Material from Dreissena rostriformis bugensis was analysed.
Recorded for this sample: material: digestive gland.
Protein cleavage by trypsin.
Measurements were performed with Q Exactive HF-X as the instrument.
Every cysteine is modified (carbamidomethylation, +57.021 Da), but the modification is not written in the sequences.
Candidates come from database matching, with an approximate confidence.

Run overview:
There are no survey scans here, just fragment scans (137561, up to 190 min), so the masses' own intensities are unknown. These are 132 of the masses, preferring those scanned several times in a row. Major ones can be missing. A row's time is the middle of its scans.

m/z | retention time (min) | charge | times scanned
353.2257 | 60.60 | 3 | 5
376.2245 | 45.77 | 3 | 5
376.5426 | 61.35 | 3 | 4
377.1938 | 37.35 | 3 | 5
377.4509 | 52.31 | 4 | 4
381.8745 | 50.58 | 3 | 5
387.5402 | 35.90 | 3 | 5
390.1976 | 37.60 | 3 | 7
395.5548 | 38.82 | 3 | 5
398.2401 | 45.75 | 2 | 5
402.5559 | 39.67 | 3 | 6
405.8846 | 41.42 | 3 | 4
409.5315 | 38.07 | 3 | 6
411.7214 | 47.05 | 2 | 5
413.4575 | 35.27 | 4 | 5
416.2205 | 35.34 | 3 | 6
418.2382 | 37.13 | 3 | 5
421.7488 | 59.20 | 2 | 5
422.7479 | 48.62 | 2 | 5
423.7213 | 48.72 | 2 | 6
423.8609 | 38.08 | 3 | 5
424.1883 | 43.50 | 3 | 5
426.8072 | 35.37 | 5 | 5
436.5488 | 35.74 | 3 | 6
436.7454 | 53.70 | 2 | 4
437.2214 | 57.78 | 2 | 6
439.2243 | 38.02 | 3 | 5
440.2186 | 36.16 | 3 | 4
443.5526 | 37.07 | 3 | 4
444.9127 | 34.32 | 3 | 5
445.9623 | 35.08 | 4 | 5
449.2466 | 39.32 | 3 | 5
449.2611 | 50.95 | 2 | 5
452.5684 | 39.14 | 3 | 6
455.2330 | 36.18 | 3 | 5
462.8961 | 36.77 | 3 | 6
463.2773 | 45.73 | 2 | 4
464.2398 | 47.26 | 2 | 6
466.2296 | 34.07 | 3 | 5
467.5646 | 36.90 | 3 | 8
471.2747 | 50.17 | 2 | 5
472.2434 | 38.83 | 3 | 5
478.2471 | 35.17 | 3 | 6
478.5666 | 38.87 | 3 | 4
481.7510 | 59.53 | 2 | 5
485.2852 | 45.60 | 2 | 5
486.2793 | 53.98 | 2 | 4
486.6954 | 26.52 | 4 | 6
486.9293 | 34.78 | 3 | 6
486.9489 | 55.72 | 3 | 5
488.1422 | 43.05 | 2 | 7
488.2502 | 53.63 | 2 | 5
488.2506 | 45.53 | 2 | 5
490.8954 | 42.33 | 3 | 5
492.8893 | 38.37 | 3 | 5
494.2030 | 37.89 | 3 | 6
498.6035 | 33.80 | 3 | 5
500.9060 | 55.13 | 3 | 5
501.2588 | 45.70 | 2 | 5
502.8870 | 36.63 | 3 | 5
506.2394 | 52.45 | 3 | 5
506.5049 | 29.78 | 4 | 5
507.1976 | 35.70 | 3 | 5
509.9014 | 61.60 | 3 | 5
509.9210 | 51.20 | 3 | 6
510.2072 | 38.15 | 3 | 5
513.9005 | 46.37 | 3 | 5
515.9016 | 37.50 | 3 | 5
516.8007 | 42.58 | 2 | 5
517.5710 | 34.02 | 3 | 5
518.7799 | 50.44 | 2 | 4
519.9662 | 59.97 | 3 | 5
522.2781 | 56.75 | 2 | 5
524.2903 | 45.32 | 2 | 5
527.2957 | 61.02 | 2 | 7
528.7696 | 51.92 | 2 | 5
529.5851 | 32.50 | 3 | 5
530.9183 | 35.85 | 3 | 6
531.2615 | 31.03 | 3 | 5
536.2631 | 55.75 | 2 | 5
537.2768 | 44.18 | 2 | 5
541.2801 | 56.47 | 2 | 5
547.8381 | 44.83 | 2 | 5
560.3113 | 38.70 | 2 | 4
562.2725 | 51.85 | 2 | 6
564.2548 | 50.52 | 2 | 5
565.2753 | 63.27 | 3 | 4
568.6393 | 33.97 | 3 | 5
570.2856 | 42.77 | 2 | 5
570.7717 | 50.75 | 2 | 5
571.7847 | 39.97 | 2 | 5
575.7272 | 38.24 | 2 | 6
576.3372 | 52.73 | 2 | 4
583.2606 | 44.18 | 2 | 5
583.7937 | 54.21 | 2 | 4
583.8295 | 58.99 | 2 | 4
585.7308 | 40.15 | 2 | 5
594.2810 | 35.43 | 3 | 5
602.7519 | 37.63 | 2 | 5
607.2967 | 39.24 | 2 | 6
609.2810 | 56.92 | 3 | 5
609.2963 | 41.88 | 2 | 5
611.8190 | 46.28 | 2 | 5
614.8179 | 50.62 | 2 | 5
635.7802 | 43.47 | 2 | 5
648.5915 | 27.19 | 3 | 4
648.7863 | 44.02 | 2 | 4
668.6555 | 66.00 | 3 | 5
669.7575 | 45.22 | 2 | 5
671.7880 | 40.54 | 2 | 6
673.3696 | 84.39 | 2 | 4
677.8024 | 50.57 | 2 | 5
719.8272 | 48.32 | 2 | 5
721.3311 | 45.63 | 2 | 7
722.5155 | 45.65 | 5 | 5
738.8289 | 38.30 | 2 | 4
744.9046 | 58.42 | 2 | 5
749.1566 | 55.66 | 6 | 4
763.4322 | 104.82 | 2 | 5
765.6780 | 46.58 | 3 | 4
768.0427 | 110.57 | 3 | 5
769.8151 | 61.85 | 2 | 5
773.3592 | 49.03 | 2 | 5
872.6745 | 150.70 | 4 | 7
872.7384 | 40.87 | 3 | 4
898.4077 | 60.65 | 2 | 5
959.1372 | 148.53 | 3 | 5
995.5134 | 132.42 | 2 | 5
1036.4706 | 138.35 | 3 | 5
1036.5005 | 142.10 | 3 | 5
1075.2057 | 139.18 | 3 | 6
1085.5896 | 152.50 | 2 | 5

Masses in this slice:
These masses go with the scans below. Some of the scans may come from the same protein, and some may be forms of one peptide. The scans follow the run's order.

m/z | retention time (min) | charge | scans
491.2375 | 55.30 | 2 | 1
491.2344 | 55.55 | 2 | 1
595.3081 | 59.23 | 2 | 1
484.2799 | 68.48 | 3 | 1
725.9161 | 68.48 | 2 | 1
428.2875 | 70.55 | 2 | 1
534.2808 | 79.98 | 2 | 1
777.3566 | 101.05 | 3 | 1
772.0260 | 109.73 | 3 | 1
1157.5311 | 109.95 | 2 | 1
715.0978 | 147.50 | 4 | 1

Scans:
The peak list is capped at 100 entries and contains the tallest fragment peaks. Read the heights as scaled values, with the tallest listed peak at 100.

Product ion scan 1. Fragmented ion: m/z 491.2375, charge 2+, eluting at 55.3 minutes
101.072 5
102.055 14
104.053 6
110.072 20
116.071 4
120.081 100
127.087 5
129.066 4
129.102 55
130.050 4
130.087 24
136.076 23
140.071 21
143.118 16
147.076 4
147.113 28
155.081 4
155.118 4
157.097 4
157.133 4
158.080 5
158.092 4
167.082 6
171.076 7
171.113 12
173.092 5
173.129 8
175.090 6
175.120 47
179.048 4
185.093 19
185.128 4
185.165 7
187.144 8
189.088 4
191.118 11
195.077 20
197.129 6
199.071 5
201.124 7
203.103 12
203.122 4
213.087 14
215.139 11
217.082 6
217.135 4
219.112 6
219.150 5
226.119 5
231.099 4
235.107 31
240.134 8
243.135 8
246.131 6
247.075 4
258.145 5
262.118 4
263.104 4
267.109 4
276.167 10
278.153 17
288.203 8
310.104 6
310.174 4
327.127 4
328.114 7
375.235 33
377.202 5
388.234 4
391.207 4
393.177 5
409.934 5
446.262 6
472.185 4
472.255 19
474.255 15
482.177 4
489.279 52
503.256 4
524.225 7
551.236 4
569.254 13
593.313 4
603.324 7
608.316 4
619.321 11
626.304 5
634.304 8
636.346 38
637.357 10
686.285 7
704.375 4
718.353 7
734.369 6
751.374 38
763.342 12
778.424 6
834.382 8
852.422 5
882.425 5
Matched peaks: a1 102.055, imm(F) 120.081, y1-NH3 158.092, y1 175.120, a2 203.103, b2-H2O 213.087, b2 231.099, y2 288.203, b3-H2O 328.114, y3 375.235, y4-NH3 472.255, y4 489.279, y5-NH3 619.321, y5 636.346, y6 751.374, y7 852.422
Best hit: ETDFNSIR
Estimated probability: 99%
Protein: Profilin (DPMN_127941, A0A9D4H676, Dreissena polymorpha)

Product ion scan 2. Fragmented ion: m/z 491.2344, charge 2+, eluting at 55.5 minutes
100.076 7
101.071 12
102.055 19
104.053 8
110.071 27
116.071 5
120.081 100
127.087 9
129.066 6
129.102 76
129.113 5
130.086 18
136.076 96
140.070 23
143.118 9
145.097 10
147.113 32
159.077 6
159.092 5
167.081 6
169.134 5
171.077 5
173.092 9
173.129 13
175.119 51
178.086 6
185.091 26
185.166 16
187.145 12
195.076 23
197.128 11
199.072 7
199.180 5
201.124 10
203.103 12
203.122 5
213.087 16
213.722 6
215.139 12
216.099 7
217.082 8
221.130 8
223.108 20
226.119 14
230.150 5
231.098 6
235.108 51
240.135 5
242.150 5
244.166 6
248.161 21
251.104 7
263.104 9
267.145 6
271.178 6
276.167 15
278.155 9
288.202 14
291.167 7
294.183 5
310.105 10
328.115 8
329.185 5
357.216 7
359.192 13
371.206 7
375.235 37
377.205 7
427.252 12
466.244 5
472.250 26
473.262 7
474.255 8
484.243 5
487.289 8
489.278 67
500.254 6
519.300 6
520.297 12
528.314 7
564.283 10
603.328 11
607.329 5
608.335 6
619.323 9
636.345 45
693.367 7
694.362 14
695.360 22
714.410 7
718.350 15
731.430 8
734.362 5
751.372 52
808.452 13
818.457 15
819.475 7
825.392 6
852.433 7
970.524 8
Same precursor as scan 1 and at about the same time. Recurring here: scan 1's b2, y1, y2, y3, y4, y5 and y6.
Matched peaks: a1 102.055, imm(F) 120.081, imm(R) 129.113, y1 175.119, a2 203.103, b2-H2O 213.087, b2 231.098, y2-NH3 271.178, y2 288.202, b3-H2O 328.115, y3 375.235, y4-NH3 472.250, y4 489.278, y5-NH3 619.323, y5 636.345, y6 751.372
Best hit: ETDFNSIR
Estimated probability: 99%
Protein: Profilin (DPMN_127941, A0A9D4H676, Dreissena polymorpha)

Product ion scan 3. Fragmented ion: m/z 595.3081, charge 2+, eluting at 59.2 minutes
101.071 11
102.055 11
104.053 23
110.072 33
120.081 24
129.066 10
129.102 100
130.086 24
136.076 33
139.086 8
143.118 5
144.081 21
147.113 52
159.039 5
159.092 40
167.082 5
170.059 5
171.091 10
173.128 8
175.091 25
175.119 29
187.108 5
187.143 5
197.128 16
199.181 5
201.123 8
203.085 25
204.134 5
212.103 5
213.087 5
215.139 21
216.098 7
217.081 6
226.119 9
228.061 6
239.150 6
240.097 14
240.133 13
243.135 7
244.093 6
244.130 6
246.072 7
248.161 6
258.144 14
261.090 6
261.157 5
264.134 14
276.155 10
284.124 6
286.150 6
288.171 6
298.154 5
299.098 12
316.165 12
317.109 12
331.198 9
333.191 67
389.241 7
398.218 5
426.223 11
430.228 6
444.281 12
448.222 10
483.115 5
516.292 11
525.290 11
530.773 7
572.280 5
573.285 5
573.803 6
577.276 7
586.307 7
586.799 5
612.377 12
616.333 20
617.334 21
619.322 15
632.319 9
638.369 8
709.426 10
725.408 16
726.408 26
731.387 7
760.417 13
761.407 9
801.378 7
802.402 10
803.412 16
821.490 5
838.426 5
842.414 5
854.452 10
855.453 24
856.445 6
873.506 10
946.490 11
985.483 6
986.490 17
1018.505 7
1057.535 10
Matched peaks: imm(Q) 101.071, imm(E) 102.055, y1-H2O 129.102, y1-NH3 130.086, y1 147.113, b1 159.039, b2-H2O 228.061, b2 246.072, y2-H2O 258.144, y2 276.155, b3-H2O 299.098, b3 317.109, y3 389.241, y9 2+ 516.292, parent-H2O 2+ 586.307, parent-NH3 2+ 586.799, y5 632.319, y6 760.417, b7 801.378, y7 873.506
Best hit: (carb)-DSALKDQIEK
Estimated probability: 85%
Could also be: other (15%)
Protein: Histidine kinase/HSP90-like ATPase domain-containing protein (DPMN_005153, A0A9D4MS56, Dreissena polymorpha)

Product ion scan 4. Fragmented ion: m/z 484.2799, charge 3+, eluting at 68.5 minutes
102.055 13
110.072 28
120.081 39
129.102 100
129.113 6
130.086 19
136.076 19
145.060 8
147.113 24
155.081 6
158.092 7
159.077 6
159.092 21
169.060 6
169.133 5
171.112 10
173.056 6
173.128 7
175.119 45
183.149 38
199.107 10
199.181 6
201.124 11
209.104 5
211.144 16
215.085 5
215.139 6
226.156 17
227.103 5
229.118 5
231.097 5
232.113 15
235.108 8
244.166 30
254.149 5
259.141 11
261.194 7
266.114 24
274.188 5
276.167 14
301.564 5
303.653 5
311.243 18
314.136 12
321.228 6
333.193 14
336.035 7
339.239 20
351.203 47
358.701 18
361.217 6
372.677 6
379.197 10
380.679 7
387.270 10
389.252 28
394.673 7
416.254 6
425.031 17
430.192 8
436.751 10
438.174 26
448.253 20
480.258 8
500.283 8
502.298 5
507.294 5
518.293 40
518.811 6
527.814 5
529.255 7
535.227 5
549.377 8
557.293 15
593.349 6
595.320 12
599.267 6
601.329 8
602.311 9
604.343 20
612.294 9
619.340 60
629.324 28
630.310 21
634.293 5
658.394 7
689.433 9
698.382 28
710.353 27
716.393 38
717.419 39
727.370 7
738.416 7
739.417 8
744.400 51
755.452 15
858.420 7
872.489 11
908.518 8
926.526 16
Matched peaks: a1 102.055, imm(R) 129.113, y1-NH3 158.092, a2 159.077, b2-H2O 169.060, y1 175.119, b5-H2O 2+ 254.149, y2-NH3 259.141, b3-H2O 266.114, y2 276.167, int PIK 339.239, y6 2+ 358.701, b4-H2O 379.197, y3 389.252, y4-H2O 500.283, b5-H2O 507.294, y4 518.293, y9-H2O 2+ 518.811, y9 2+ 527.814, int PIKPL 549.377, y5-H2O 601.329, y5-NH3 602.311, b6-H2O 604.343, y5 619.340, y6-H2O 698.382, y6 716.393, y8-H2O 908.518, y8 926.526
Best hit: EGPIKPLPTEITR
Estimated probability: 99%
Protein: Profilin (DPMN_127941, A0A9D4H676, Dreissena polymorpha)

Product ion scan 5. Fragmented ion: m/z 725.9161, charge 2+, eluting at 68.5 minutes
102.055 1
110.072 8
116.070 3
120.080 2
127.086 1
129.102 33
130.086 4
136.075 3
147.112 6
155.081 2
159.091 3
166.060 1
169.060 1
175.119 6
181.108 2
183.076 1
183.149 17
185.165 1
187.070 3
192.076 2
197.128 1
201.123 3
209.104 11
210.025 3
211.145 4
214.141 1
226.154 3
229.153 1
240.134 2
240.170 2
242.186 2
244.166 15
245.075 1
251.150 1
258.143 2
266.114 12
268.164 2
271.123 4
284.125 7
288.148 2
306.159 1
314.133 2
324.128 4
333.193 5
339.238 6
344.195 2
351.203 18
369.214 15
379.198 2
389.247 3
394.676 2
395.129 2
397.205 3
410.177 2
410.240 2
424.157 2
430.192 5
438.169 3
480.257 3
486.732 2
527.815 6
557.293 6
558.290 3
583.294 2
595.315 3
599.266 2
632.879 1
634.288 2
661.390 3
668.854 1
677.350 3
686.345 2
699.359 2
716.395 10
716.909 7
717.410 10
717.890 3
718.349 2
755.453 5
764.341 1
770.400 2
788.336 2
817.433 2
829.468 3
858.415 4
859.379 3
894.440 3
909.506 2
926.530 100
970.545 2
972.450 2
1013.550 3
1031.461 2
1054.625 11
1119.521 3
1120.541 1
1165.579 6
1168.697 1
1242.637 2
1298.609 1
The same neutral mass as scan 4, at another charge and at about the same time. Recurring here: that scan's y1, y3, y6, y8 and y9 2+.
Matched peaks: a1 102.055, b2-H2O 169.060, y1 175.119, b2 187.070, b3-H2O 266.114, int GPI 268.164, b3 284.125, int PIK 339.238, a4 369.214, b4-H2O 379.198, y3 389.247, b4 397.205, y9 2+ 527.815, y11 2+ 632.879, y12 2+ 661.390, y6-NH3 699.359, y6 716.395, parent-H2O 2+ 716.909, parent-NH3 2+ 717.410, y7 829.468, y8-NH3 909.506, y8 926.530, y9 1054.625
Best hit: EGPIKPLPTEITR
Estimated probability: 99%
Protein: Profilin (DPMN_127941, A0A9D4H676, Dreissena polymorpha)

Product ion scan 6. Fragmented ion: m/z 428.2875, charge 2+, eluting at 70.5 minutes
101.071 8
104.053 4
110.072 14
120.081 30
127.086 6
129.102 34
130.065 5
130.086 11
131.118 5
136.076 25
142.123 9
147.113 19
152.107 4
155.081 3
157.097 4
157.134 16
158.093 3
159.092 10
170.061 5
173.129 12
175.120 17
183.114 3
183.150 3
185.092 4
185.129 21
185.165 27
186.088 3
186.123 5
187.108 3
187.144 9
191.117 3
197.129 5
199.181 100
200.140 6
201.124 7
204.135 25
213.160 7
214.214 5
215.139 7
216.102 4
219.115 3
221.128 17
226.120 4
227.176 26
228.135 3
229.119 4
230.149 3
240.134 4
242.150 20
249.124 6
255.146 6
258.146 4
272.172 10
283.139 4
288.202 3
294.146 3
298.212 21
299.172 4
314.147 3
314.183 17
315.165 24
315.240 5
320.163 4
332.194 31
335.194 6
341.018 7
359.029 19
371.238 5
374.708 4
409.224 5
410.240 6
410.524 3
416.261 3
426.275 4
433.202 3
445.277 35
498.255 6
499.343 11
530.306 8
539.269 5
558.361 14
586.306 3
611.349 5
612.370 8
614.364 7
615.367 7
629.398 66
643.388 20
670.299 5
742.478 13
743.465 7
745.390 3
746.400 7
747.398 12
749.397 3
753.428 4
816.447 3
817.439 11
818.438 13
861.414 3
Matched peaks: imm(Q) 101.071, y1-H2O 129.102, y1-NH3 130.086, y1 147.113, y2-H2O 186.123, y2-NH3 187.108, a2 199.181, y2 204.135, b2 227.176, b3 298.212, int IQG 299.172, y3-H2O 314.183, y3-NH3 315.165, y3 332.194, y4 445.277, y5 558.361, y6-NH3 612.370, y6 629.398, y7 742.478
Best hit: LIAIIQGK
Estimated probability: 99%
Protein: Profilin (DPMN_127941, A0A9D4H676, Dreissena polymorpha)

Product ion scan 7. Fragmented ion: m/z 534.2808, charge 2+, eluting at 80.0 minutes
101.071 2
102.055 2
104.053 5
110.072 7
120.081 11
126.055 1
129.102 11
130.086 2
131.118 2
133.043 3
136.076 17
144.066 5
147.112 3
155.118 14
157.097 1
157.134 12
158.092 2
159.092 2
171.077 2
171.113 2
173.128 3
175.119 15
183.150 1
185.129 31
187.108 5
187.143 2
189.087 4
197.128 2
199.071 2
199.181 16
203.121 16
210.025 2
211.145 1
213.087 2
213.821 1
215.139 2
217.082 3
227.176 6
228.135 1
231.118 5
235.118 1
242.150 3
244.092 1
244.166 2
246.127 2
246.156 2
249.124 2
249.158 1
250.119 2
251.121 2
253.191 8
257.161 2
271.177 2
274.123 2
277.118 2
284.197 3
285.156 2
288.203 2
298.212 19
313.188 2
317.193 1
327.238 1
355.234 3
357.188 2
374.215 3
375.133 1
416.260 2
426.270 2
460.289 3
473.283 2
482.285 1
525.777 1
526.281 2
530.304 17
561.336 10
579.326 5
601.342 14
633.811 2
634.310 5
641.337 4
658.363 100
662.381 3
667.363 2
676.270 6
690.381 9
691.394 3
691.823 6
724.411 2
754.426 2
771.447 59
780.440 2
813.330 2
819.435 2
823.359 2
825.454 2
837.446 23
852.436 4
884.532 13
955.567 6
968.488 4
Matched peaks: imm(E) 102.055, imm(M) 104.053, imm(F) 120.081, y1-NH3 158.092, y1 175.119, a2 203.121, b2 231.118, y2-NH3 271.177, y2 288.203, y4 460.289, y5 561.336, y6 690.381, y7-H2O 819.435, y7 837.446, y8 968.488
Best hit: VMFETATLR
Estimated probability: 99%
Protein: Histidine kinase/HSP90-like ATPase domain-containing protein (DPMN_005153, A0A9D4MS56, Dreissena polymorpha)

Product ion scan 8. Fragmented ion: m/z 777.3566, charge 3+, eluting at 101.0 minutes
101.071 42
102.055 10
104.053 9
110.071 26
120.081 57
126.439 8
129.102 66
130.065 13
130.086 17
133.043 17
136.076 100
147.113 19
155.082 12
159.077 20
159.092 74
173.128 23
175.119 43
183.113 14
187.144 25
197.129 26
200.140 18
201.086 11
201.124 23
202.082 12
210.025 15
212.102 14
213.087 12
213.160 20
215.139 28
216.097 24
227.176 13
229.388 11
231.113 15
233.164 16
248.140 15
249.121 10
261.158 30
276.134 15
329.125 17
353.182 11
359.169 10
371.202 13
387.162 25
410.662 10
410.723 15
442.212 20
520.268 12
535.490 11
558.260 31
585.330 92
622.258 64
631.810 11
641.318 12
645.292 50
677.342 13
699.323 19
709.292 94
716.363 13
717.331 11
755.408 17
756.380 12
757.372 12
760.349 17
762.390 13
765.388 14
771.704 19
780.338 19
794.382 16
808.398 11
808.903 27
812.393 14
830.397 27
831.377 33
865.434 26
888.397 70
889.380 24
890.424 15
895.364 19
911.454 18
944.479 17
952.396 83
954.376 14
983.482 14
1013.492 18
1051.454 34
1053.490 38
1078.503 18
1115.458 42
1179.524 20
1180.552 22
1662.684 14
Matched peaks: imm(Q) 101.071, imm(E) 102.055, imm(M) 104.053, imm(C(cam)) 133.043, imm(Y) 136.076, imm(W) 159.092, y1 175.119, a2 187.144, b2-H2O 197.129, b2 215.139, int PCA 329.125, int PCAL 442.212, y5-CH4SO 558.260, y5 622.258, y6-CH4SO 645.292, b7-H2O 699.323, y6 709.292, b7 717.331, b8-H2O 812.393, b8 830.397, y7-CH4SO 831.377, y8-CH4SO 888.397, y7 895.364, b9-H2O 911.454, y8 952.396, y9-CH4SO 1051.454, y9 1115.458, y10-CH4SO 1179.524
Best hit: LTSSPCALVASQYGWSGNM(ox)ER
Estimated probability: 90%
Protein: Histidine kinase/HSP90-like ATPase domain-containing protein (DPMN_005153, A0A9D4MS56, Dreissena polymorpha)

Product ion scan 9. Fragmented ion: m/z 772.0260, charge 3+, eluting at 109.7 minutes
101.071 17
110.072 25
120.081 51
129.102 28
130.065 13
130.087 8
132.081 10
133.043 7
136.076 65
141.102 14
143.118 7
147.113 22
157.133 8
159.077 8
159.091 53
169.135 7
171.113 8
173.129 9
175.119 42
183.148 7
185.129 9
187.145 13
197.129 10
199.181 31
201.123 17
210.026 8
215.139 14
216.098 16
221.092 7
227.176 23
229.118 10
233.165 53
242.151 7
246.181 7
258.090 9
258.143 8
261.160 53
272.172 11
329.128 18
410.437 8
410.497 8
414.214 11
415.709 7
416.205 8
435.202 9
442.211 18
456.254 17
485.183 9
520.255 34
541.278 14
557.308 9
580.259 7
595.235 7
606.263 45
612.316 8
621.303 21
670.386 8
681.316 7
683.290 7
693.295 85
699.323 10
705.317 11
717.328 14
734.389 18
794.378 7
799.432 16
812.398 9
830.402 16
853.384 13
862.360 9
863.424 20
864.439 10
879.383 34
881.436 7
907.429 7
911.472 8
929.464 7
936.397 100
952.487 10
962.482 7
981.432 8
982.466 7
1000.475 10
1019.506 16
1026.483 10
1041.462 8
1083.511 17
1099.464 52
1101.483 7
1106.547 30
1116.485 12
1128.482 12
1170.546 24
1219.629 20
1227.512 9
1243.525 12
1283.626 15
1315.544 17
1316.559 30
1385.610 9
Against scan 8, this peptide measures about 15.99 Da lighter. The peaks in common include scan 8's b2, b7, b8 and y1. Moved by the same mass: scan 8's y5 to 606.263, y6 to 693.295, y7 to 879.383, y8 to 936.397, y9 to 1099.464.
Matched peaks: imm(Q) 101.071, imm(C(cam)) 133.043, imm(Y) 136.076, imm(W) 159.091, y1 175.119, a2 187.145, b2-H2O 197.129, b2 215.139, int VAS 258.143, int PCA 329.128, y3 435.202, int PCAL 442.211, int PCALV 541.278, y5 606.263, int PCALVA 612.316, y6 693.295, b7-H2O 699.323, b7 717.328, b8-H2O 812.398, b8 830.402, y7-NH3 862.360, y7 879.383, b9-H2O 911.472, b9 929.464, y8 936.397, y19-H2O 2+ 1041.462, y9 1099.464, y10 1227.512, y12 1385.610
Best hit: LTSSPCALVASQYGWSGNMER
Estimated probability: 99%
Protein: Histidine kinase/HSP90-like ATPase domain-containing protein (DPMN_005153, A0A9D4MS56, Dreissena polymorpha)

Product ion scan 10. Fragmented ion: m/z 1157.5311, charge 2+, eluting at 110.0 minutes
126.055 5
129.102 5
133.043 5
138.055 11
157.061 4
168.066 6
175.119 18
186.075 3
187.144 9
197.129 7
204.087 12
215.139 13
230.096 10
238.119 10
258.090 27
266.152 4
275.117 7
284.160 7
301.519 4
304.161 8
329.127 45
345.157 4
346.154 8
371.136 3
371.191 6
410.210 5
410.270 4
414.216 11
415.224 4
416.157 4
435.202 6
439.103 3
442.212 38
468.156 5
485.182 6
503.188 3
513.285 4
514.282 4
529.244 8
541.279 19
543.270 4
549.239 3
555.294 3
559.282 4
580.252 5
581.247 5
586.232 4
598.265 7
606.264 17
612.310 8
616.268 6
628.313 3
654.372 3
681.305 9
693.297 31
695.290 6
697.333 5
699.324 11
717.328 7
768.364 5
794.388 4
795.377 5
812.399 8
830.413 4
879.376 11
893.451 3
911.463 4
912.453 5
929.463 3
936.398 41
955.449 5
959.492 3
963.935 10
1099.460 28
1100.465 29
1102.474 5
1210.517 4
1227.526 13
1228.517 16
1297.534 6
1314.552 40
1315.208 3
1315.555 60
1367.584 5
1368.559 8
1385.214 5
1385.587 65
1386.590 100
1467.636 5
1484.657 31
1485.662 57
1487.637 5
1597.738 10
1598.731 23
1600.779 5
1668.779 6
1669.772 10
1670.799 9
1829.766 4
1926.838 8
The same neutral mass as scan 9, at another charge and at about the same time. Recurring here: scan 9's y3, y5, y6, y7, y8, y9, y10 and y12.
Matched peaks: imm(C(cam)) 133.043, y1 175.119, a2 187.144, b2-H2O 197.129, b2 215.139, b3-H2O 284.160, y2 304.161, int PCA 329.127, int CAL 345.157, b4-H2O 371.191, int SPCA 416.157, y3 435.202, int PCAL 442.212, int PCALV 541.279, y4 549.239, y5 606.264, y6 693.297, b7 717.328, b8-H2O 812.399, b8 830.413, y7 879.376, b9-H2O 911.463, y8 936.398, y9 1099.460, y9 13C 1100.465, y10 1227.526, y11-NH3 1297.534, y11 1314.552, y11 13C 1315.555, y12-H2O 1367.584, y12-NH3 1368.559, y12 1385.587, y12 13C 1386.590, y13-NH3 1467.636, y13 1484.657, y14 1597.738, y15 1668.779, y15 13C 1669.772
Best hit: LTSSPCALVASQYGWSGNMER
Estimated probability: 99%
Protein: Histidine kinase/HSP90-like ATPase domain-containing protein (DPMN_005153, A0A9D4MS56, Dreissena polymorpha)

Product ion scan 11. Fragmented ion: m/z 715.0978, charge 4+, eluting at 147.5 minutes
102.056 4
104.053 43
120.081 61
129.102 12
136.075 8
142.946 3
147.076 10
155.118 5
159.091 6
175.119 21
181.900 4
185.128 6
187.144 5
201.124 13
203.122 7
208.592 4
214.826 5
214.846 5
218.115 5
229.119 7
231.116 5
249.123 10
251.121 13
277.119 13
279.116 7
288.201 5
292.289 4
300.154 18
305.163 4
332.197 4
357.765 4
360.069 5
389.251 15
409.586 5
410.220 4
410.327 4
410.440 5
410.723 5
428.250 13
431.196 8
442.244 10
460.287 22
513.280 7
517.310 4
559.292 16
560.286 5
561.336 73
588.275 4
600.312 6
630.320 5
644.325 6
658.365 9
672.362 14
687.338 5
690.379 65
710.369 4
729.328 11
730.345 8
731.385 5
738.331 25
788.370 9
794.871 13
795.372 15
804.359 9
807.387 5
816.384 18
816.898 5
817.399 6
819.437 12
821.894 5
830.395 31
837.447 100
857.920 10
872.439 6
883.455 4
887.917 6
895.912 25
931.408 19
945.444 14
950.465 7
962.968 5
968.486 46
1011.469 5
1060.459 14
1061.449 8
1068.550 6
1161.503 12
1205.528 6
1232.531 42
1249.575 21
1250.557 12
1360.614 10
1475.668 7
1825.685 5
Matched peaks: imm(E) 102.056, imm(M) 104.053, imm(F) 120.081, y1 175.119, int LA 185.128, int VM-CO 203.122, int VM 231.116, int FE-CO 249.123, int MF-CO 251.121, int FE 277.119, int MF 279.116, y2 288.201, y3 389.251, y7-H2O 2+ 410.220, b4 442.244, y4 460.287, b5 513.280, y5 561.336, b6 600.312, y6-H2O 672.362, y6 690.379, b14 2+ 730.345, y7-H2O 819.437, y7 837.447, b17 2+ 895.912, b18 2+ 945.444, y8-H2O 950.465, y8 968.486
Best hit: ARVDASGEDETAKD(me)LAM(ox)VMFETATLR
Estimated probability: 25%
Could also be: ARVDASGED(me)ETAKDLAM(ox)VMFETATLR (25%); ARVDASGE(me)DETAKDLAM(ox)VMFETATLR (15%); ARVDASGEDE(me)TAKDLAM(ox)VMFETATLR (15%); other (20%)
Protein: Histidine kinase/HSP90-like ATPase domain-containing protein (DPMN_005153, A0A9D4MS56, Dreissena polymorpha)

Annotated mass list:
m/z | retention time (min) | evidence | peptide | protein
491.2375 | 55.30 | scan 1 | ETDFNSIR | Profilin (A0A9D4H676)
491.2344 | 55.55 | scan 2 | ETDFNSIR | Profilin (A0A9D4H676)
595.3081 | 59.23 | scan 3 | (carb)-DSALKDQIEK | Histidine kinase/HSP90-like ATPase domain-containing protein (A0A9D4MS56)
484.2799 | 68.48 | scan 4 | EGPIKPLPTEITR | Profilin (A0A9D4H676)
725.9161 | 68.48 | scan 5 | EGPIKPLPTEITR | Profilin (A0A9D4H676)
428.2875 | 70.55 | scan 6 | LIAIIQGK | Profilin (A0A9D4H676)
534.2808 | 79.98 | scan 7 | VMFETATLR | Histidine kinase/HSP90-like ATPase domain-containing protein (A0A9D4MS56)
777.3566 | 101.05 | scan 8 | LTSSPCALVASQYGWSGNM(ox)ER | Histidine kinase/HSP90-like ATPase domain-containing protein (A0A9D4MS56)
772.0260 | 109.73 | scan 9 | LTSSPCALVASQYGWSGNMER | Histidine kinase/HSP90-like ATPase domain-containing protein (A0A9D4MS56)
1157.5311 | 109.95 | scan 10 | LTSSPCALVASQYGWSGNMER | Histidine kinase/HSP90-like ATPase domain-containing protein (A0A9D4MS56)
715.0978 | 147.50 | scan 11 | ARVDASGEDETAKD(me)LAM(ox)VMFETATLR (site uncertain) | Histidine kinase/HSP90-like ATPase domain-containing protein (A0A9D4MS56)

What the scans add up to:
- Scans 1, 2, 4, 5 and 6: 3 peptides of Profilin (DPMN_127941, A0A9D4H676, Dreissena polymorpha). These scans cover residues 33-61 of its 134 residues.
- Scans 3, 7, 8, 9, 10 and 11: 4 peptides of Histidine kinase/HSP90-like ATPase domain-containing protein (DPMN_005153, A0A9D4MS56, Dreissena polymorpha). These scans cover residues 624-633, 640-660 and 699-724 of its 798 residues.